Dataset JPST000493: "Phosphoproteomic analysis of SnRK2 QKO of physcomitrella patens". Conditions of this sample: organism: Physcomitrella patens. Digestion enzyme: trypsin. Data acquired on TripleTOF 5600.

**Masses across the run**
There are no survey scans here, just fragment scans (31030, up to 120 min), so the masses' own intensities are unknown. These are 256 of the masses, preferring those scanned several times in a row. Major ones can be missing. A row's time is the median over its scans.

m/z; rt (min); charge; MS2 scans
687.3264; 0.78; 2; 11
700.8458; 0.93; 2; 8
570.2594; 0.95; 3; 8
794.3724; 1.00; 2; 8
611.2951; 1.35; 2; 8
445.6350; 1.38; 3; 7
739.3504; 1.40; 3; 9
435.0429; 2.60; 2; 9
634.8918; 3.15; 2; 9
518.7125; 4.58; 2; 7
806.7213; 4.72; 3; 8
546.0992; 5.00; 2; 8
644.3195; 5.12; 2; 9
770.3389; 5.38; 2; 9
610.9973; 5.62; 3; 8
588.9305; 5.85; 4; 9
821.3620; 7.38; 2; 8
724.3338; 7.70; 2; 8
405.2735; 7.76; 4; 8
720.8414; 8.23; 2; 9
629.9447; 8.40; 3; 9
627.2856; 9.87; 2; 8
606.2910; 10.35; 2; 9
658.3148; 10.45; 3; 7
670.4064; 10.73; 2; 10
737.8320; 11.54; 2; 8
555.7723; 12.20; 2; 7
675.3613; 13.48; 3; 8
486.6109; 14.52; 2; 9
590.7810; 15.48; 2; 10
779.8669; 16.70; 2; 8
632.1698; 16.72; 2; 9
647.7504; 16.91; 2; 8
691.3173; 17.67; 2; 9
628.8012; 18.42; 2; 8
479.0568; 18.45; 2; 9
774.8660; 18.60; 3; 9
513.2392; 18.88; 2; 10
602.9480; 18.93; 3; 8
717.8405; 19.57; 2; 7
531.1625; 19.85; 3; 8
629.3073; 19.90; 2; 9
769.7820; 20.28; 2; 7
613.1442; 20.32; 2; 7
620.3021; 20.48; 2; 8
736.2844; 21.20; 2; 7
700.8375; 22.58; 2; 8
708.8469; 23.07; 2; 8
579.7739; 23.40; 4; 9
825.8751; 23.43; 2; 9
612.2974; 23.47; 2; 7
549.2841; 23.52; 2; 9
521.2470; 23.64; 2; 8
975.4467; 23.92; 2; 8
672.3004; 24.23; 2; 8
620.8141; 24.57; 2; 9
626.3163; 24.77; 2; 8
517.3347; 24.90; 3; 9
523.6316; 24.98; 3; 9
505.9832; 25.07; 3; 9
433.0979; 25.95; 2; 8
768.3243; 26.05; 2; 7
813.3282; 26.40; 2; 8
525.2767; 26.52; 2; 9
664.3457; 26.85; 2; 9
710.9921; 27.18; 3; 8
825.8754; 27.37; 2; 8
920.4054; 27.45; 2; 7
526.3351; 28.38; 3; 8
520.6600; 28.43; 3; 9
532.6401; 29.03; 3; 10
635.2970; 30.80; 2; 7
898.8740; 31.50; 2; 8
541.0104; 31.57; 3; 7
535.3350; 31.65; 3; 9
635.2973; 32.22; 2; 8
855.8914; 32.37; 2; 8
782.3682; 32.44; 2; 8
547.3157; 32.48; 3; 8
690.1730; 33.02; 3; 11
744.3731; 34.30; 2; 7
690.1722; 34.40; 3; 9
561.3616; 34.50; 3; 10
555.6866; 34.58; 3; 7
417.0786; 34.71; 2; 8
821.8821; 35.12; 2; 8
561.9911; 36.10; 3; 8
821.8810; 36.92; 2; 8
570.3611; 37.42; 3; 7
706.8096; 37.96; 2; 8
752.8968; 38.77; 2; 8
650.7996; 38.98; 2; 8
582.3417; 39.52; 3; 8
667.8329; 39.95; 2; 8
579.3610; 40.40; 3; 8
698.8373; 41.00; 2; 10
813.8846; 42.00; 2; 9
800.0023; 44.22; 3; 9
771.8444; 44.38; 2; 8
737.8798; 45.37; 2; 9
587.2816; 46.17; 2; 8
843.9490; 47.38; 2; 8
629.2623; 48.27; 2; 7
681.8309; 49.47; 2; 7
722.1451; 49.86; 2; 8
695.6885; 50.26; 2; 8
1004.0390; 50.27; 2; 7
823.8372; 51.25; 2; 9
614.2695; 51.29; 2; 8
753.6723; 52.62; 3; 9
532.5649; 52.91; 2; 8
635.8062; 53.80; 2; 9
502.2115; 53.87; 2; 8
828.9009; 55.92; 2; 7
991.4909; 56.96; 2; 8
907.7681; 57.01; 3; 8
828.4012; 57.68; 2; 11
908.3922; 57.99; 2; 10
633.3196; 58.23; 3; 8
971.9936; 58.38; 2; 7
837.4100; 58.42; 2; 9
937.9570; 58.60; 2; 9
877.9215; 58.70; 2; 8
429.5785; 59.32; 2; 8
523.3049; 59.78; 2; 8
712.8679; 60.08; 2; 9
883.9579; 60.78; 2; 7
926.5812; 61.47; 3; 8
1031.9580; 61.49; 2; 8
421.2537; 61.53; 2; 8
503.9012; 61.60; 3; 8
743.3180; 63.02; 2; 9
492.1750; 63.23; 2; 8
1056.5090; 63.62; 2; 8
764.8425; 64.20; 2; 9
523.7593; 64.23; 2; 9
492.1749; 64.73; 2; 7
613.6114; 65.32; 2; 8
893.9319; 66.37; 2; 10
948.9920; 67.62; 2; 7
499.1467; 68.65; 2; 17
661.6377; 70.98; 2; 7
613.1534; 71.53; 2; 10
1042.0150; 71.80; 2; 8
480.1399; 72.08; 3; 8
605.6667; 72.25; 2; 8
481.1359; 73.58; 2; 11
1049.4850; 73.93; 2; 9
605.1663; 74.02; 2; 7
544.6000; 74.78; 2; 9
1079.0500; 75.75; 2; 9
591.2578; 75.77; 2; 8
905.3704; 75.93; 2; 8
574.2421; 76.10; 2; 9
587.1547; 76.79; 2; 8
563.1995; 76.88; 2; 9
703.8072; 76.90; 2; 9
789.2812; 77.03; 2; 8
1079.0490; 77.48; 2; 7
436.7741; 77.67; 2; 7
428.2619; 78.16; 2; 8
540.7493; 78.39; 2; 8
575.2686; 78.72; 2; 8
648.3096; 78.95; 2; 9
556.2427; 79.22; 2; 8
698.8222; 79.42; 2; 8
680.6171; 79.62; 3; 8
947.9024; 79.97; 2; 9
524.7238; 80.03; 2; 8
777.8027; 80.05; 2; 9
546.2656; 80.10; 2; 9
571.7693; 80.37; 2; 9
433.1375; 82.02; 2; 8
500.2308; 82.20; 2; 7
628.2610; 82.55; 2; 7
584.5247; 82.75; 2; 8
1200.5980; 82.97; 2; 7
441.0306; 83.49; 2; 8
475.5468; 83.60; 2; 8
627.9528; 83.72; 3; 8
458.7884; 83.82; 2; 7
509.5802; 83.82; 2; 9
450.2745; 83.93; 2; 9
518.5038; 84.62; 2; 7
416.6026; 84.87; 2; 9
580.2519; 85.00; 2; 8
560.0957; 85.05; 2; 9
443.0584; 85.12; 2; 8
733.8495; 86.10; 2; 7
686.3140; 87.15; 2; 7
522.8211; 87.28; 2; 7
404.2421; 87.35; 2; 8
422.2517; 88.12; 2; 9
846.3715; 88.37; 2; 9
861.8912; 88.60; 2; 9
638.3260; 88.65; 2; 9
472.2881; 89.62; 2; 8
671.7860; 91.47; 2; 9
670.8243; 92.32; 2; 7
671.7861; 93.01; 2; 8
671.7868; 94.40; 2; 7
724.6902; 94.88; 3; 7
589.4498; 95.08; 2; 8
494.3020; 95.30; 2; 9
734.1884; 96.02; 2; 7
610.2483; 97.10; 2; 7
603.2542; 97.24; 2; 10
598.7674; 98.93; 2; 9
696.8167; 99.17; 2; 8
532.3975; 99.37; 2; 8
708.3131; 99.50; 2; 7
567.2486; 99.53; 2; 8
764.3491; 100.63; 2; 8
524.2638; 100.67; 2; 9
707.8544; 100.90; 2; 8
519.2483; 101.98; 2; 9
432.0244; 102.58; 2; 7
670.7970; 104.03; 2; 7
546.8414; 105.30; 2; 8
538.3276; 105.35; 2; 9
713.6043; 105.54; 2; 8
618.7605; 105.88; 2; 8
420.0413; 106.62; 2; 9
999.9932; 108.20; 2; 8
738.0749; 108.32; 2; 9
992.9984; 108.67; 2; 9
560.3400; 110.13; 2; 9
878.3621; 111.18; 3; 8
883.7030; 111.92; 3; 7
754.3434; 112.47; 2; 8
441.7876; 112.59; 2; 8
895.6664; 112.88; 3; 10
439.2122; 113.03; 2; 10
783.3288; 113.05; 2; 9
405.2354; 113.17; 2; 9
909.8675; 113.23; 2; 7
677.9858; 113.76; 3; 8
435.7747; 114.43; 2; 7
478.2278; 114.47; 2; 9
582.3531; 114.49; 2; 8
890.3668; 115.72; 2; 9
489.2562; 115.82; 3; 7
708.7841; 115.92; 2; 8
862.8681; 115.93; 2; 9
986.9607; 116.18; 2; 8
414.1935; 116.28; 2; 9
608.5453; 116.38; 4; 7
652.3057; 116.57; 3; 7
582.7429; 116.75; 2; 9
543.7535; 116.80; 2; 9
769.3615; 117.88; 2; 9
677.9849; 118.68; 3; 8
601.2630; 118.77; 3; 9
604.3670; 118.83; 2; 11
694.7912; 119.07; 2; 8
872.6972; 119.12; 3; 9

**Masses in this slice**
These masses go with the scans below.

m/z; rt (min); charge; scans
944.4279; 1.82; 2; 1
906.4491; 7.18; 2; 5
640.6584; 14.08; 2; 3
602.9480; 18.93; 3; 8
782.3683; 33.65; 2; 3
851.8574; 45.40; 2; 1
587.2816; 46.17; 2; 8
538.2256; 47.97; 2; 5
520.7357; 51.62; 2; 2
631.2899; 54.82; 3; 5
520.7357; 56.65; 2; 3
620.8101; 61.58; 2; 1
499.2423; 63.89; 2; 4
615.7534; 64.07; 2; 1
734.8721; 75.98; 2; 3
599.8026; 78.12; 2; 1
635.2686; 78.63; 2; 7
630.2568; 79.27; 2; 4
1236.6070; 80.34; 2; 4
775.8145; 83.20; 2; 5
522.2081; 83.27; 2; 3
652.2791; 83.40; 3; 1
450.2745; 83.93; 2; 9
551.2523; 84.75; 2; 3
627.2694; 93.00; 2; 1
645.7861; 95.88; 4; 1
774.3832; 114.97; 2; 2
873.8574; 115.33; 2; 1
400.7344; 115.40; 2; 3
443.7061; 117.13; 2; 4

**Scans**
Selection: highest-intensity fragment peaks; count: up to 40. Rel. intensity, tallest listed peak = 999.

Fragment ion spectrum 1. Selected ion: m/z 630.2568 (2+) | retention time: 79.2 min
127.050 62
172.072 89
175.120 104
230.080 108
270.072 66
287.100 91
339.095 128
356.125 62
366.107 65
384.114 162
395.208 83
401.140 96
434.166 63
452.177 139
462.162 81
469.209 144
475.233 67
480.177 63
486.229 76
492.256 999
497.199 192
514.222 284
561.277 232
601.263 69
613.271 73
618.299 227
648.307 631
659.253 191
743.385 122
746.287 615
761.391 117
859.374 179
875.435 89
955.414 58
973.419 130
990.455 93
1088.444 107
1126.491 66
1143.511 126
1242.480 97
Fragment ions:
mz,ion
175.120,y1 +R
395.208,y3 +GY
492.256,y4 +P
659.253,y5 +S(+79.97)
746.287,y6 +S
859.374,y7 +L
973.419,y8 +N
1088.444,y9 +D
172.072,b2 +GN
287.100,b3 +D
401.140,b4 +N
514.222,b5 +L
601.263,b6 +S
475.233,y4-NH3
561.277,y5-H3PO4
648.307,y6-H3PO4
761.391,y7-H3PO4
875.435,y8-H3PO4
955.414,y8-H2O
990.455,y9-H3PO4
270.072,b3-NH3
384.114,b4-NH3
497.199,b5-NH3
486.229,a5
230.080,int(ND)
Sequence: GNDNLSS(+79.97)PGYR
Estimated confidence: 99%

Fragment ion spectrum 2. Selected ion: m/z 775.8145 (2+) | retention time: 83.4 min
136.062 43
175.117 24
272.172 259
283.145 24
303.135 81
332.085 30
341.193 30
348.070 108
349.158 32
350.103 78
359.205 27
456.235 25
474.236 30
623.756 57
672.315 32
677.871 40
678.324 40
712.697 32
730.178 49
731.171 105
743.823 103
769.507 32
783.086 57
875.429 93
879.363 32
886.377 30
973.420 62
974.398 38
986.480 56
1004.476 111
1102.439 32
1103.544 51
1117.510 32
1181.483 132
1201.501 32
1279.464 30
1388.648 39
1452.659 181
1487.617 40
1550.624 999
Fragment ions:
mz,ion
175.117,y1 +R
272.172,y2 +P
886.377,y7
973.420,y8 +S
1102.439,y9 +E
350.103,b3 +DSM(+15.99)
1279.464,b11
341.193,y3-H3PO4
875.429,y8-H3PO4
1004.476,y9-H3PO4
1103.544,y10-H3PO4
332.085,b3-H2O
1181.483,b11-H3PO4
1550.624,parent
Sequence: DSM(+15.99)VESGFKDS(+79.97)PR
Estimated confidence: 55%
Also possible: DSM(+15.99)VES(+79.97)GFKDSPR (45%)

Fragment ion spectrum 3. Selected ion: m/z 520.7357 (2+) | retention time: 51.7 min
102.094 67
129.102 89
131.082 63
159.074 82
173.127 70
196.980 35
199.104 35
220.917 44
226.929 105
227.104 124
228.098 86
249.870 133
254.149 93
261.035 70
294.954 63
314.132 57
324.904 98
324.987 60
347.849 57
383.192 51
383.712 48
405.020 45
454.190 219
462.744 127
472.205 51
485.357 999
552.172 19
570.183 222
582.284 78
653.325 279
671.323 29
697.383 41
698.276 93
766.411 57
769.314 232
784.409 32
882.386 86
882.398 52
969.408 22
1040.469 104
Fragment ions:
mz,ion
570.183,y5
698.276,y6 +K
769.314,y7 +A
882.398,y8 +I
159.074,b2 +AS
697.383,b7
472.205,y5-H3PO4
552.172,y5-H2O
784.409,y8-H3PO4
254.149,b3-H2O
766.411,b8-H3PO4
383.712,b8-H3PO4++
131.082,a2
1040.469,parent
Sequence: ASIAKPES(+79.97)SA
Estimated confidence: 70%
Also possible: ASIAKPESS(+79.97)A (25%)

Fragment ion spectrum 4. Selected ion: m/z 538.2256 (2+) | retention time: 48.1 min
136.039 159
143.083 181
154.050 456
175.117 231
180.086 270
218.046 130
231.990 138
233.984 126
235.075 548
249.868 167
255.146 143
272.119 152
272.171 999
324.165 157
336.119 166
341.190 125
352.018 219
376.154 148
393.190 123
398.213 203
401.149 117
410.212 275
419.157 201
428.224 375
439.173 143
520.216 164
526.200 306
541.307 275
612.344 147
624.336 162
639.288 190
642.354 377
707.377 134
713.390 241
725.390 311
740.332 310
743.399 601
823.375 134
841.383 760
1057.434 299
Fragment ions:
mz,ion
175.117,y1 +R
272.171,y2 +P
439.173,y3 +S(+79.97)
526.200,y4 +S
639.288,y5 +I
740.332,y6 +T
841.383,y7 +T
235.075,b2 +SM(+15.99)
336.119,b3 +T
255.146,y2-NH3
341.190,y3-H3PO4
428.224,y4-H3PO4
541.307,y5-H3PO4
642.354,y6-H3PO4
743.399,y7-H3PO4
823.375,y7-H2O
419.157,b4-H2O
Sequence: SM(+15.99)TTISS(+79.97)PR
Estimated confidence: 99%

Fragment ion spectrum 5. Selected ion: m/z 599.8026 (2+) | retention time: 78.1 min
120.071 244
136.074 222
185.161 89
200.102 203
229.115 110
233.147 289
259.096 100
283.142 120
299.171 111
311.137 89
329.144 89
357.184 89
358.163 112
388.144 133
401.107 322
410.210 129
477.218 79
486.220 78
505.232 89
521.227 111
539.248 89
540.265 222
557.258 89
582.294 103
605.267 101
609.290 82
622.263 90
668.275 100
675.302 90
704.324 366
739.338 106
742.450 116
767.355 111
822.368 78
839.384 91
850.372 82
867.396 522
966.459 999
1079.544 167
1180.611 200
Fragment ions:
mz,ion
233.147,y2 +IT
200.102,b2 +AQ
299.171,b3 +V
557.258,b5 +EE
704.324,b6 +F
867.396,b7 +Y
966.459,b8 +V
1079.544,b9 +I
410.210,b4-H2O
539.248,b5-H2O
850.372,b7-NH3
283.142,int(FY-CO)
311.137,int(FY)
358.163,int(VEE)
486.220,int(QVEE)
505.232,int(VEEF)
136.074,imm Y
Sequence: AQVEEFYVIT
Estimated confidence: 99%

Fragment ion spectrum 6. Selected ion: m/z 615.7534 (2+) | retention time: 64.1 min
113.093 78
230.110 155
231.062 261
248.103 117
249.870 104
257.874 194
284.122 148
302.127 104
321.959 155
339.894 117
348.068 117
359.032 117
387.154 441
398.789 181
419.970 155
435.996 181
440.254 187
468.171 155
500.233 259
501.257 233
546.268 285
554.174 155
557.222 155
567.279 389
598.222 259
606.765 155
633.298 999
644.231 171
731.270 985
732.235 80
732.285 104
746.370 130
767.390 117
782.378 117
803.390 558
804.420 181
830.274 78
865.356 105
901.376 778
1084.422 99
Fragment ions:
mz,ion
644.231,y6
731.270,y7 +S
901.376,y9 +GI
231.062,b2 +DD
387.154,b4 +VG
500.233,b5 +I
546.268,y6-H3PO4
633.298,y7-H3PO4
746.370,y8-H3PO4
803.390,y9-H3PO4
Sequence: DDVGISSGS(+79.97)GTR
Estimated confidence: 40%
Also possible: DDVGISSGSGT(+79.97)R (25%); DDVGISS(+79.97)GSGTR (20%)

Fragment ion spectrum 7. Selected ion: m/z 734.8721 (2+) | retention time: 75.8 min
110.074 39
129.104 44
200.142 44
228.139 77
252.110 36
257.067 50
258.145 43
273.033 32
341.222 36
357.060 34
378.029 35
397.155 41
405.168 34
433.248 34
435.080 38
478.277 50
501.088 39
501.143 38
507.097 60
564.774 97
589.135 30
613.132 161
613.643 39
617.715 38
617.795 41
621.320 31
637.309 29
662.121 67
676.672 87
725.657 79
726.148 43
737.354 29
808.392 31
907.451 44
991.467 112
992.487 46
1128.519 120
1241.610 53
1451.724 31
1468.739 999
Fragment ions:
mz,ion
433.248,y4
991.467,y10
1128.519,y11 +H
564.774,y11++
1241.610,y12 +I
621.320,y12++
341.222,b3 +NII
478.277,b4 +H
737.354,b7 +GSD
808.392,b8 +A
907.451,b9 +V
258.145,y2-NH3
200.142,a2
1468.739,parent
110.074,imm H
Sequence: NIIHGSDAVESAQK
Estimated confidence: 99%

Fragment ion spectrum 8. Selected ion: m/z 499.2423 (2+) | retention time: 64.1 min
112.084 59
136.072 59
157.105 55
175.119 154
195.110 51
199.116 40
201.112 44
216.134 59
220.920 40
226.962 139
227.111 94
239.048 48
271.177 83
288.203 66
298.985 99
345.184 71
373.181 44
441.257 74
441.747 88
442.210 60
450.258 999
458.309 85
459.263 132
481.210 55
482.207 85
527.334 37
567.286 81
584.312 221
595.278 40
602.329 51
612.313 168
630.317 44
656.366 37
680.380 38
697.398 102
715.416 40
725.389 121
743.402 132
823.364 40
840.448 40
Fragment ions:
mz,ion
175.119,y1 +R
288.203,y2 +I
458.309,y4 +GL
373.181,b3 +RSE
271.177,y2-NH3
527.334,y5-H3PO4
743.402,y7-H3PO4
227.111,b2-NH3
442.210,b4-H3PO4
612.313,b6-H3PO4
725.389,b7-H3PO4
450.258,parent-H3PO4++
Sequence: RSES(+79.97)GLIR
Estimated confidence: 85%

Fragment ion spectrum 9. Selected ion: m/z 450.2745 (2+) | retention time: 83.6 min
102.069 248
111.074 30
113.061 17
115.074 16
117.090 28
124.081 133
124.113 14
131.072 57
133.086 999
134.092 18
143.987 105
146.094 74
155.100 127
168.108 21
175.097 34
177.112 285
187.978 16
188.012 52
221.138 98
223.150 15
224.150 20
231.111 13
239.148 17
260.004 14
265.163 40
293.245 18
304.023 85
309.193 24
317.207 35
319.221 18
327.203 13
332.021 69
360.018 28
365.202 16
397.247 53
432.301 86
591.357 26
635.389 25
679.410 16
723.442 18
Fragment ions: nothing assigned
Sequence: unknown

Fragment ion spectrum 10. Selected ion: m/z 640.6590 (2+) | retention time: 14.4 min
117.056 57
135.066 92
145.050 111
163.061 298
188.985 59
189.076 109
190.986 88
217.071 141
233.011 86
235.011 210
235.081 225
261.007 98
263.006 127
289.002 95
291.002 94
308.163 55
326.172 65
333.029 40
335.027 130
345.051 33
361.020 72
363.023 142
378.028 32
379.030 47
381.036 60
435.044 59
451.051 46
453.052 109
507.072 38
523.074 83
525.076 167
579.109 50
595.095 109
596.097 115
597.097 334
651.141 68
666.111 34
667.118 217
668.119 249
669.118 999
Fragment ions: nothing assigned
Sequence: no confident match

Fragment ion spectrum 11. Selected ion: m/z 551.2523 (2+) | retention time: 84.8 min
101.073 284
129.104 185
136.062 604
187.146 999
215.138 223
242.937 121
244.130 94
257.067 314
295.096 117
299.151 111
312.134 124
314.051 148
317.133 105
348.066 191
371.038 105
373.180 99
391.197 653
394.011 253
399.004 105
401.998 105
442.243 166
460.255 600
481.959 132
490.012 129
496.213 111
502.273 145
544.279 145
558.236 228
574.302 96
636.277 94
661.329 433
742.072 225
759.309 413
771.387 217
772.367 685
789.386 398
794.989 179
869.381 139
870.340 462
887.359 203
Fragment ions:
mz,ion
558.236,y4
759.309,y6 +SN
887.359,y7 +Q
215.138,b2 +TL
544.279,b5 +QSN
129.104,y1-H2O
460.255,y4-H3PO4
574.302,y5-H3PO4
661.329,y6-H3PO4
789.386,y7-H3PO4
870.340,y7-NH3
187.146,a2
502.273,parent-H3PO4++
Sequence: TLQSNPS(+79.97)FK
Estimated confidence: 99%

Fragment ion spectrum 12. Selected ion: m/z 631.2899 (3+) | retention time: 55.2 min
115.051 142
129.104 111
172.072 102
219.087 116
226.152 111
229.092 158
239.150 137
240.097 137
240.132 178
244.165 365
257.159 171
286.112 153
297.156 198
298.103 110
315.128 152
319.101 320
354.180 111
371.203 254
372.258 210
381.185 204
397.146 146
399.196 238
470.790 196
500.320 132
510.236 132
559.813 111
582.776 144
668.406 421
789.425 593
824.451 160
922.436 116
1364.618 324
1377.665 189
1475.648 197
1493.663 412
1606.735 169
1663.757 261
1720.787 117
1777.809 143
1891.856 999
Fragment ions:
mz,ion
244.165,y2 +PK
372.258,y3 +K
500.320,y4 +Q
668.406,y6 +PA
922.436,y8 +SS(+79.97)
1364.618,y12
1493.663,y13 +E
1606.735,y14 +L
1663.757,y15 +G
1720.787,y16 +G
1777.809,y17 +G
115.051,b2 +GG
172.072,b3 +G
229.092,b4 +G
286.112,b5 +G
399.196,b6 +L
824.451,y8-H3PO4
1475.648,y13-H2O
381.185,b6-H2O
510.236,b7-H2O
371.203,a6
1891.856,parent
257.159,int(QK)
297.156,int(PAQ)
315.128,int(GEQ)
Sequence: GGGGGLEGEQQSS(+79.97)PAQKPK
Estimated confidence: 85%
Also possible: GGGGGLEGEQQS(+79.97)SPAQKPK (15%)

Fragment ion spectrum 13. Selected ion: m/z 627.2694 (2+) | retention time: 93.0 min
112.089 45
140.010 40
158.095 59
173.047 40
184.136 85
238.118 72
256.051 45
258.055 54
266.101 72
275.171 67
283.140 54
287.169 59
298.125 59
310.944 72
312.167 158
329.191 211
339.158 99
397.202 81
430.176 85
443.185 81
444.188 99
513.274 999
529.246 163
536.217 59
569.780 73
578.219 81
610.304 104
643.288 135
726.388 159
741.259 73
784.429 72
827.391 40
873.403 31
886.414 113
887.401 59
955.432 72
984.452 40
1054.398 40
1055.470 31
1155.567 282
Fragment ions:
mz,ion
329.191,y3 +PGR
513.274,y5 +PS
726.388,y7 +VN
886.414,y8 +C(+57.02)
741.259,b6
312.167,y3-NH3
955.432,y9-H3PO4
430.176,b4-H3PO4
529.246,b5-H3PO4
643.288,b6-H3PO4
Sequence: SLS(+79.97)C(+57.02)VNPSPGR
Estimated confidence: 55%
Also possible: S(+79.97)LSC(+57.02)VNPSPGR (40%)

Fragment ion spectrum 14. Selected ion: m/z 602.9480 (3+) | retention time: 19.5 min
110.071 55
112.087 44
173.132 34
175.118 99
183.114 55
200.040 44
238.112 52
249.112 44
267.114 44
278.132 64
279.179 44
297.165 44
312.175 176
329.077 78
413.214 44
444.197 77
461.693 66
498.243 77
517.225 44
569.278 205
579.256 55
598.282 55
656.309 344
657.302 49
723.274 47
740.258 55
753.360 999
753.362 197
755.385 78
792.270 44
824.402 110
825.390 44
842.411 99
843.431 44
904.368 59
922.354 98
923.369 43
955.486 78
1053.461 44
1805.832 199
Fragment ions:
mz,ion
175.118,y1 +R
312.175,y2 +H
498.243,y4 +GE
569.278,y5 +A
656.309,y6 +S
753.362,y7 +P
517.225,y9++ +S(+79.97)I
1053.461,b9
842.411,b8-H3PO4
955.486,b9-H3PO4
110.071,imm H
112.087,imm R-NH3
Sequence: LNSM(+15.99)PTLS(+79.97)IPSAGEHR as its M+1 isotope
Estimated confidence: 70%
Also possible: LNS(+79.97)M(+15.99)PTLSIPSAGEHR as its M+1 isotope (25%); LNSM(+15.99)PT(+79.97)LSIPSAGEHR as its M+1 isotope (5%)

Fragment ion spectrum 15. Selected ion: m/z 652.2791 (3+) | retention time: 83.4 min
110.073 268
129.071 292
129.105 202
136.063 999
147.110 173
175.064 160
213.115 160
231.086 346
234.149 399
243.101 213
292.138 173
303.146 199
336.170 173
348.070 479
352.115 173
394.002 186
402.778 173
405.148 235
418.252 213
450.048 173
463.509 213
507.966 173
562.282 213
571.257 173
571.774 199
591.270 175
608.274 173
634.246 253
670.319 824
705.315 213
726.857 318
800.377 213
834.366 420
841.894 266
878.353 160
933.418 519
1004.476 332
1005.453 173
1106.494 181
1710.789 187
Fragment ions:
mz,ion
147.110,y1 +K
234.149,y2 +S
591.270,y6
705.315,y7 +N
834.366,y8 +E
933.418,y9 +V
1004.476,y10 +A
571.257,y11++ +H
670.319,y13++ +PT
726.857,y14++ +I
800.377,y15++ +M(+15.99)
841.894,y16-H3PO4++
405.148,b4-H3PO4
110.073,imm H
Sequence: SST(+79.97)M(+15.99)IPTHAVENGANDSK
Estimated confidence: 70%
Also possible: S(+79.97)STM(+15.99)IPTHAVENGANDSK (20%); SS(+79.97)TM(+15.99)IPTHAVENGANDSK (10%)

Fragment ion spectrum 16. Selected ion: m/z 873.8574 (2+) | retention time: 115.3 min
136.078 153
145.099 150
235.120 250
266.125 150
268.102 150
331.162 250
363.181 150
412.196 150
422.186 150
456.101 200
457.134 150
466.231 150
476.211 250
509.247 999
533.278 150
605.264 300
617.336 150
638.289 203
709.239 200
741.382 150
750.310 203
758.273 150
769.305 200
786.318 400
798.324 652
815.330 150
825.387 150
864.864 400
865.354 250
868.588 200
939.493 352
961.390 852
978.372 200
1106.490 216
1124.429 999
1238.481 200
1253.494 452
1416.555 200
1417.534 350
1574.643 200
Fragment ions:
mz,ion
412.196,y4
509.247,y5 +P
638.289,y6 +E
798.324,y7 +C(+57.02)
961.390,y8 +Y
1253.494,y10 +EY
1416.555,y11 +Y
1574.643,y13 +GT
331.162,b4
1238.481,b10
750.310,y12-H2O++
476.211,b5-H2O
605.264,b6-H2O
145.099,a2
864.864,parent-H2O++
865.354,parent-NH3++
235.120,int(PH)
266.125,int(HQ)
363.181,int(PHQ)
136.078,imm Y
Sequence: TAGTYEYYC(+57.02)EPHQGA
Estimated confidence: 99%

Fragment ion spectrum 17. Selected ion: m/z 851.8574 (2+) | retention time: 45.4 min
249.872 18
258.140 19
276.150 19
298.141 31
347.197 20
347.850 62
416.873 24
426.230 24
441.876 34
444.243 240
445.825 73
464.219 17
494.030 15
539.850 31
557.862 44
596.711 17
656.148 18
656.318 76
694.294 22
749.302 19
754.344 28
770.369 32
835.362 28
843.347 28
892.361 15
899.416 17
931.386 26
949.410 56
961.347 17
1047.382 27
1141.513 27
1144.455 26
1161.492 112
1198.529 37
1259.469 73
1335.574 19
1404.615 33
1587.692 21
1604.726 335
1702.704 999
Fragment ions:
mz,ion
276.150,y2 +EK
347.197,y3 +A
444.243,y4 +P
656.318,y6 +PD
770.369,y7 +N
899.416,y8 +E
1141.513,y10 +NQ
1198.529,y11 +G
1335.574,y12 +H
1047.382,b9
1144.455,b10 +P
1259.469,b11 +D
258.140,y2-H2O
426.230,y4-H2O
1404.615,y13-H3PO4
464.219,b5-H3PO4
835.362,b8-H3PO4
949.410,b9-H3PO4
1161.492,b11-H3PO4
843.347,parent-NH3++
1702.704,parent
298.141,int(PAE)
Sequence: TVS(+79.97)HGNQENPDPAEK
Estimated confidence: 75%
Also possible: T(+79.97)VSHGNQENPDPAEK (25%)

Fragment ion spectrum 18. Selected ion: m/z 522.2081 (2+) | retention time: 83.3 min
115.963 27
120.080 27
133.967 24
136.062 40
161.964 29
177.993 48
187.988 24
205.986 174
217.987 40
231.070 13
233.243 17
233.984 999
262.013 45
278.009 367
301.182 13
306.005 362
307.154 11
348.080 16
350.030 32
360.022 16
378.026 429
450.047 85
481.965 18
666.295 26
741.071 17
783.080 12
Fragment ions: nothing assigned
Sequence: unidentified

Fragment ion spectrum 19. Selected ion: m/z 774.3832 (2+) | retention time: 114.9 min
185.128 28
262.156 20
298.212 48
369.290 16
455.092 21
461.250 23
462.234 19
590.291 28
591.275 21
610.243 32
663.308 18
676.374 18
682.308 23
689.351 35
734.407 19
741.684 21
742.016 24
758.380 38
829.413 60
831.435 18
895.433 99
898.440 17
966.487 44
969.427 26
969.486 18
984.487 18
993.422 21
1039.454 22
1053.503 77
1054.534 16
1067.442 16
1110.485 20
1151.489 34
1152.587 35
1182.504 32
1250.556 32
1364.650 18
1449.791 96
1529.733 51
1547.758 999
Fragment ions:
mz,ion
461.250,y4
590.291,y5 +E
689.351,y6 +V
993.422,y8 +HS(+79.97)
1151.489,y10 +SA
1250.556,y11 +V
682.308,y12++ +I
185.128,b2 +IA
298.212,b3 +I
758.380,y7-H3PO4
895.433,y8-H3PO4
966.487,y9-H3PO4
1053.503,y10-H3PO4
1152.587,y11-H3PO4
1547.758,parent
Sequence: IAIVSAHS(+79.97)VETGQR
Estimated confidence: 98%

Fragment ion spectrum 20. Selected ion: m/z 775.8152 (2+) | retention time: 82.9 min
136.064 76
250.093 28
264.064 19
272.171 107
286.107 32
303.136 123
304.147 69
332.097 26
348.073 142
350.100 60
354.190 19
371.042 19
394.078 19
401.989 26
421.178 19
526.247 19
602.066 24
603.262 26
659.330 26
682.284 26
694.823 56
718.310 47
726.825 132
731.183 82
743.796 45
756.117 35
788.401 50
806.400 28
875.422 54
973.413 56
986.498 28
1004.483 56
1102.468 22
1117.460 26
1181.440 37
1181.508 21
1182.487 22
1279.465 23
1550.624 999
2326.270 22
Fragment ions:
mz,ion
272.171,y2 +PR
682.284,y5 +KDS(+79.97)
973.413,y8 +SGF
1102.468,y9 +E
718.310,y12++ +SM(+15.99)V
350.100,b3 +DSM(+15.99)
1279.465,b11
788.401,y7-H3PO4
875.422,y8-H3PO4
1004.483,y9-H3PO4
332.097,b3-H2O
726.825,parent-H3PO4++
1550.624,parent
Sequence: DSM(+15.99)VESGFKDS(+79.97)PR
Estimated confidence: 99%

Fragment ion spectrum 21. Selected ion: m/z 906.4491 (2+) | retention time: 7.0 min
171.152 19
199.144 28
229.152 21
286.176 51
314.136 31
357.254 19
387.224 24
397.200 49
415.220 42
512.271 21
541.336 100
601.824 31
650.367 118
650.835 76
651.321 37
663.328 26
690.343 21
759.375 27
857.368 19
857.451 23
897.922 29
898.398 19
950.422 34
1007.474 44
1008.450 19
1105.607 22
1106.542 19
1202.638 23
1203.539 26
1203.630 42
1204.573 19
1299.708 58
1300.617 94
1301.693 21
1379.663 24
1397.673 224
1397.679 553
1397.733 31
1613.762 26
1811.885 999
Fragment ions:
mz,ion
357.254,y3 +PLK
541.336,y5 +PS
950.422,y8 +NQS(+79.97)
1007.474,y9 +G
1106.542,y10 +V
1300.617,y12 +PP
1397.679,y13 +P
1613.762,y15 +SE
199.144,b2 +VV
286.176,b3 +S
415.220,b4 +E
512.271,b5 +P
1105.607,y11-H3PO4
1202.638,y12-H3PO4
601.824,y12-H3PO4++
1299.708,y13-H3PO4
1379.663,y13-H2O
650.367,y13-H3PO4++
690.343,y13-H2O++
171.152,a2
387.224,a4
857.451,parent-H3PO4++
897.922,parent-NH3++
1811.885,parent
314.136,int(SEP)
Sequence: VVSEPPPVGNQS(+79.97)PSPLK
Estimated confidence: 98%

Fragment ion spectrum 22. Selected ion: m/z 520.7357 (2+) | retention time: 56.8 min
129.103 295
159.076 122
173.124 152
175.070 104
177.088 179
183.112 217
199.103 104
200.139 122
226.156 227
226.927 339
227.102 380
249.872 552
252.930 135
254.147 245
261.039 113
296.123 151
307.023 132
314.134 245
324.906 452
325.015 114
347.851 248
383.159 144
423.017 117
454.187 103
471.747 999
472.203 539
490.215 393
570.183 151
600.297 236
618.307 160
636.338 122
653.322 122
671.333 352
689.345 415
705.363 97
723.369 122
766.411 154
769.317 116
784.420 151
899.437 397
Fragment ions:
mz,ion
177.088,y2 +SA
570.183,y5 +PES(+79.97)
769.317,y7 +AK
159.076,b2 +AS
472.203,y5-H3PO4
600.297,y6-H3PO4
671.333,y7-H3PO4
784.420,y8-H3PO4
254.147,b3-H2O
766.411,b8-H3PO4
471.747,parent-H3PO4++
Sequence: ASIAKPES(+79.97)SA
Estimated confidence: 75%
Also possible: AS(+79.97)IAKPESSA (20%)

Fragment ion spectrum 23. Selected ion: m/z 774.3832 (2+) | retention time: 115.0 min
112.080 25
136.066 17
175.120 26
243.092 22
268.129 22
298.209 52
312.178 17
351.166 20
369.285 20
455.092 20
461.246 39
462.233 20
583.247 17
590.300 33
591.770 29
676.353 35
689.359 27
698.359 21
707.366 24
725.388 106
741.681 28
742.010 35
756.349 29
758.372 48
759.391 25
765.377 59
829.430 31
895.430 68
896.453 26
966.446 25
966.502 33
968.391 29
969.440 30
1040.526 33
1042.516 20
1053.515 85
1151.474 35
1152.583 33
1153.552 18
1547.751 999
Same precursor as scan 19 and at about the same time. Shared peaks include scan 19's b3, y4, y5, y6 and y10.
Fragment ions:
mz,ion
175.120,y1 +R
461.246,y4 +TGQ
590.300,y5 +E
689.359,y6 +V
1151.474,y10
298.209,b3 +IAI
758.372,y7-H3PO4
895.430,y8-H3PO4
1053.515,y10-H3PO4
1152.583,y11-H3PO4
725.388,parent-H3PO4++
765.377,parent-H2O++
1547.751,parent
Sequence: IAIVSAHS(+79.97)VETGQR
Estimated confidence: 98%

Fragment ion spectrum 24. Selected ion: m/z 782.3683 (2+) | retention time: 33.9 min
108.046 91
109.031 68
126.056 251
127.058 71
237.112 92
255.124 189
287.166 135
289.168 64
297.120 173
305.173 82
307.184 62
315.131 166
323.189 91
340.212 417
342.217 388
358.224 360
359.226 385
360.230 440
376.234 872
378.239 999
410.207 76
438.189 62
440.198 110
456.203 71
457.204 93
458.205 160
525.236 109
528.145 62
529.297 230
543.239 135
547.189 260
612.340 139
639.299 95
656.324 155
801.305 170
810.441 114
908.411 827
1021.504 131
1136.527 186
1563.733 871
Fragment ions:
mz,ion
529.297,y5
908.411,y8 +PTT(+79.97)
1021.504,y9 +L
1136.527,y10 +D
315.131,b3 +EAN
543.239,b5 +LD
656.324,b6 +L
612.340,y6-H3PO4
810.441,y8-H3PO4
297.120,b3-H2O
410.207,b4-H2O
525.236,b5-H2O
639.299,b6-NH3
1563.733,parent
Sequence: EANLDLPTT(+79.97)PDAVK
Estimated confidence: 85%

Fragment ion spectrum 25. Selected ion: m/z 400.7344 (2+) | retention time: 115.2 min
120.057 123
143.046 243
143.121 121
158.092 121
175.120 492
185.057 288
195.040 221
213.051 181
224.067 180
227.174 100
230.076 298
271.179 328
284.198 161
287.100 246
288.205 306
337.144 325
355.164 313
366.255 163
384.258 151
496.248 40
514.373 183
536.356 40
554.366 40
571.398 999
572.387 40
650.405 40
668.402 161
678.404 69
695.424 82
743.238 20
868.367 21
Fragment ions:
mz,ion
175.120,y1 +R
288.205,y2 +L
514.373,y4 +II
571.398,y5 +G
230.076,b2 +ND
287.100,b3 +G
158.092,y1-NH3
271.179,y2-NH3
384.258,y3-NH3
554.366,y5-NH3
213.051,b2-NH3
284.198,int(GII)
Sequence: NDGIILR
Estimated confidence: 45%
Also possible: NDGILLR (45%)

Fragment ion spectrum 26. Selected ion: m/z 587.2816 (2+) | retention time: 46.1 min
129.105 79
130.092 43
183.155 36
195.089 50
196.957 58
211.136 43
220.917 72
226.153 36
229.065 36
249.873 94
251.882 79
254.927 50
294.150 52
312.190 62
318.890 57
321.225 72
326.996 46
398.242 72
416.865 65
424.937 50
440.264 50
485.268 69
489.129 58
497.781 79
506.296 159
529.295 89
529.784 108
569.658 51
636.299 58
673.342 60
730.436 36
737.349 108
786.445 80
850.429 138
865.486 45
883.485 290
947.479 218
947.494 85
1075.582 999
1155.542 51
Fragment ions:
mz,ion
294.150,y2 +M(+15.99)K
226.153,b2 +KP
636.299,y6-H3PO4
737.349,y7-H3PO4
850.429,y8-H3PO4
947.494,y9-H3PO4
321.225,b3-H2O
Sequence: KPLTSSVS(+79.97)M(+15.99)K
Estimated confidence: 40%
Also possible: KPLTS(+79.97)SVSM(+15.99)K (25%); KPLTSS(+79.97)VSM(+15.99)K (20%)

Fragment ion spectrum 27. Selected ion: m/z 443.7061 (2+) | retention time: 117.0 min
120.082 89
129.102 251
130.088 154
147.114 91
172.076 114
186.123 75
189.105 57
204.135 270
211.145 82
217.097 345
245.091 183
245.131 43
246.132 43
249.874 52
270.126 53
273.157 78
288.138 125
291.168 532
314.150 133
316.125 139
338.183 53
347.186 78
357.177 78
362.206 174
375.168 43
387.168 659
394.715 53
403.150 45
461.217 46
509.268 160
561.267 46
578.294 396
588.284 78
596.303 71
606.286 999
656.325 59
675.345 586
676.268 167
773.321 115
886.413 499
Fragment ions:
mz,ion
147.114,y1 +K
204.135,y2 +G
291.168,y3 +S
362.206,y4 +A
676.268,y6 +S(+79.97)F
773.321,y7 +P
387.168,y7++
211.145,b2 +LP
129.102,y1-H2O
130.088,y1-NH3
186.123,y2-H2O
273.157,y3-H2O
246.132,y5-H2O++
578.294,y6-H3PO4
675.345,y7-H3PO4
338.183,y7-H3PO4++
886.413,parent
120.082,imm F
Sequence: LPS(+79.97)FASGK
Estimated confidence: 99%

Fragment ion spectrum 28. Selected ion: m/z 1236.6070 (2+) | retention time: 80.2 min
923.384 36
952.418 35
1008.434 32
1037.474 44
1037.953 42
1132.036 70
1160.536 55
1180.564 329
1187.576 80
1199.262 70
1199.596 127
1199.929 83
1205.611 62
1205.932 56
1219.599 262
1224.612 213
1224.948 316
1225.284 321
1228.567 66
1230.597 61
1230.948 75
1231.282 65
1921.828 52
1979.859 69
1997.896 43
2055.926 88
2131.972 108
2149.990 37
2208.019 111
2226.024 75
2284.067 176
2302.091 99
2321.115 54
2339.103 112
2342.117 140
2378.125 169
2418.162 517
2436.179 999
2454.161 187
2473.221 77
Fragment ions: nothing assigned
Sequence: unknown

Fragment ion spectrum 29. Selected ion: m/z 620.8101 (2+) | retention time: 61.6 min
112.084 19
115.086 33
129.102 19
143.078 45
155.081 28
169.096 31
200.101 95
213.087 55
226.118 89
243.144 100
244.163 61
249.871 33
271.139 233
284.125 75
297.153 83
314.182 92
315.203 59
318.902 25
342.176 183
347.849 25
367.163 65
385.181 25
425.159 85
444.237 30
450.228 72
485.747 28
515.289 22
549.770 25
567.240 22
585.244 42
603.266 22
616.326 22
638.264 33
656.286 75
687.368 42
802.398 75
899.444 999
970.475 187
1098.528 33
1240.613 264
Fragment ions:
mz,ion
244.163,y2 +PK
315.203,y3 +A
444.237,y4 +E
515.289,y5 +A
616.326,y6 +T
687.368,y7 +A
802.398,y8 +D
899.444,y9 +P
450.228,y9++
970.475,y10 +A
485.747,y10++
1098.528,y12 +GA
549.770,y12++
200.101,b3 +AAG
271.139,b4 +A
342.176,b5 +A
129.102,y1-H2O
115.086,a2
243.144,a4
314.182,a5
1240.613,parent
169.096,int(AP)
213.087,int(PD)
284.125,int(APD)
297.153,int(GAAP)
Sequence: AAGAAPDATAEAPK
Estimated confidence: 99%

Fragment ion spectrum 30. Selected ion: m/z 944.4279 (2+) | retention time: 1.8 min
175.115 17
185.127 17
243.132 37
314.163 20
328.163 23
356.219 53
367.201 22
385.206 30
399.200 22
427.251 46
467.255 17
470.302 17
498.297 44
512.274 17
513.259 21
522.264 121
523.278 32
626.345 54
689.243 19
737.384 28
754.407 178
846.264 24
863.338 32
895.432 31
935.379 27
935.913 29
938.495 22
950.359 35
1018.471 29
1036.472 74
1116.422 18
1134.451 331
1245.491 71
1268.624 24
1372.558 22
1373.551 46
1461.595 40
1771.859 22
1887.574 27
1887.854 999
Fragment ions:
mz,ion
522.264,y4
863.338,y7 +SSS(+79.97)
950.359,y8 +S
1134.451,y10 +PS
1461.595,y13 +AQQ
243.132,b2 +LE
356.219,b3 +L
427.251,b4 +A
498.297,b5 +A
626.345,b6 +Q
754.407,b7 +Q
938.495,b9 +PS
1036.472,y10-H3PO4
1116.422,y10-H2O
1245.491,y11-NH3
1372.558,y12-H2O
1373.551,y12-NH3
737.384,b7-NH3
1268.624,b13-H3PO4
895.432,parent-H3PO4++
935.913,parent-NH3++
1887.854,parent
185.127,int(LA)
328.163,int(AQQ)
385.206,int(ELAA)
399.200,int(AAQQ)
Sequence: LELAAQQPSSSSS(+79.97)PSYR
Estimated confidence: 75%
Also possible: LELAAQQPSSS(+79.97)SSPSYR (10%); LELAAQQPSSSS(+79.97)SPSYR (10%)

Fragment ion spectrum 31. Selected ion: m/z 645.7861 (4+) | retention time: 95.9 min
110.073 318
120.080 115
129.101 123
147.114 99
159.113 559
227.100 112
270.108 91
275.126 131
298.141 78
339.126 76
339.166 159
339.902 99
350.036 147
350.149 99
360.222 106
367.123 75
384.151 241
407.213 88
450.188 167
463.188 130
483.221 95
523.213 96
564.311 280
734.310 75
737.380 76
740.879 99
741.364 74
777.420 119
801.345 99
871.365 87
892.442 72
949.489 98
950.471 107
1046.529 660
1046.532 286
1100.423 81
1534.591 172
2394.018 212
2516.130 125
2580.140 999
Fragment ions:
mz,ion
147.114,y1 +K
360.222,y3 +NV
564.311,y5 +GF
777.420,y7 +NV
892.442,y8 +D
949.489,y9 +G
1046.529,y10 +P
2394.018,y21
463.188,b4
1100.423,b9
1534.591,b13
129.101,y1-H2O
298.141,b3-H2O
159.113,a2
227.100,int(PE)
270.108,int(PGD)
275.126,int(HH)
384.151,int(PGDN)
483.221,int(PGDNV)
110.073,imm H
120.080,imm F
Sequence: SVEM(+15.99)HHESM(+15.99)PEAHPGDNVGFNVK
Estimated confidence: 90%

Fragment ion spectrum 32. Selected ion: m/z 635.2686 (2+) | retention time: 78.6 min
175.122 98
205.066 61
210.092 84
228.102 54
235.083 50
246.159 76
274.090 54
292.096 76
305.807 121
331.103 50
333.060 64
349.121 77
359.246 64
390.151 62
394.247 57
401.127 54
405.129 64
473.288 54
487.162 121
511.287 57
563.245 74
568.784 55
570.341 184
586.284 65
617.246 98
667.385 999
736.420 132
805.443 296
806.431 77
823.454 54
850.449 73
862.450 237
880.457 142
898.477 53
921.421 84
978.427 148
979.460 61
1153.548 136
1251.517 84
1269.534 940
Fragment ions:
mz,ion
175.122,y1 +R
246.159,y2 +A
359.246,y3 +L
473.288,y4 +N
570.341,y5 +P
667.385,y6 +P
921.421,y8 +SS(+79.97)
978.427,y9 +G
563.245,y10++ +M(+15.99)
292.096,b3 +GSM(+15.99)
349.121,b4 +G
736.420,y7-H3PO4
823.454,y8-H3PO4
880.457,y9-H3PO4
228.102,b3-CH4SO
274.090,b3-H2O
331.103,b4-H2O
586.284,parent-H3PO4++
1269.534,parent
205.066,int(M(+15.99)G)
Sequence: GSM(+15.99)GSS(+79.97)PPNLAR
Estimated confidence: 95%

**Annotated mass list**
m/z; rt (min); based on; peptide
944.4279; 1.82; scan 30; LELAAQQPSSSSS(+79.97)PSYR (site uncertain)
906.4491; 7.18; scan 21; VVSEPPPVGNQS(+79.97)PSPLK
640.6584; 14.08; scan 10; unassigned
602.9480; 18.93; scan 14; LNSM(+15.99)PTLS(+79.97)IPSAGEHR as its M+1 isotope (site uncertain)
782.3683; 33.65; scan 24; EANLDLPTT(+79.97)PDAVK
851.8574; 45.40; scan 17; TVS(+79.97)HGNQENPDPAEK (site uncertain)
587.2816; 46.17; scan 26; KPLTSSVS(+79.97)M(+15.99)K (site uncertain)
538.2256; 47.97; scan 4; SM(+15.99)TTISS(+79.97)PR
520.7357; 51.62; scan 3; ASIAKPES(+79.97)SA (site uncertain)
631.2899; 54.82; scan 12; GGGGGLEGEQQSS(+79.97)PAQKPK (site uncertain)
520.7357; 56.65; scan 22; ASIAKPES(+79.97)SA (site uncertain)
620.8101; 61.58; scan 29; AAGAAPDATAEAPK
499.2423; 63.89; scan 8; RSES(+79.97)GLIR
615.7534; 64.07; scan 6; DDVGISSGS(+79.97)GTR (site uncertain)
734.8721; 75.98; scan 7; NIIHGSDAVESAQK
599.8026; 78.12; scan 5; AQVEEFYVIT
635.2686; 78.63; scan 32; GSM(+15.99)GSS(+79.97)PPNLAR
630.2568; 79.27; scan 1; GNDNLSS(+79.97)PGYR
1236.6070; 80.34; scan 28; unassigned
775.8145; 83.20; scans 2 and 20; DSM(+15.99)VESGFKDS(+79.97)PR
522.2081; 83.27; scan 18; unassigned
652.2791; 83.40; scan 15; SST(+79.97)M(+15.99)IPTHAVENGANDSK (site uncertain)
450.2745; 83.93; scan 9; unassigned
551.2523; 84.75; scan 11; TLQSNPS(+79.97)FK
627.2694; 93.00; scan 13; SLS(+79.97)C(+57.02)VNPSPGR (site uncertain)
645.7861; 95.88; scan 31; SVEM(+15.99)HHESM(+15.99)PEAHPGDNVGFNVK
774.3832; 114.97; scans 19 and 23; IAIVSAHS(+79.97)VETGQR
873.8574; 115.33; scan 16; TAGTYEYYC(+57.02)EPHQGA
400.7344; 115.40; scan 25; NDGIILR (I or L uncertain)
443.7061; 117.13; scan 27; LPS(+79.97)FASGK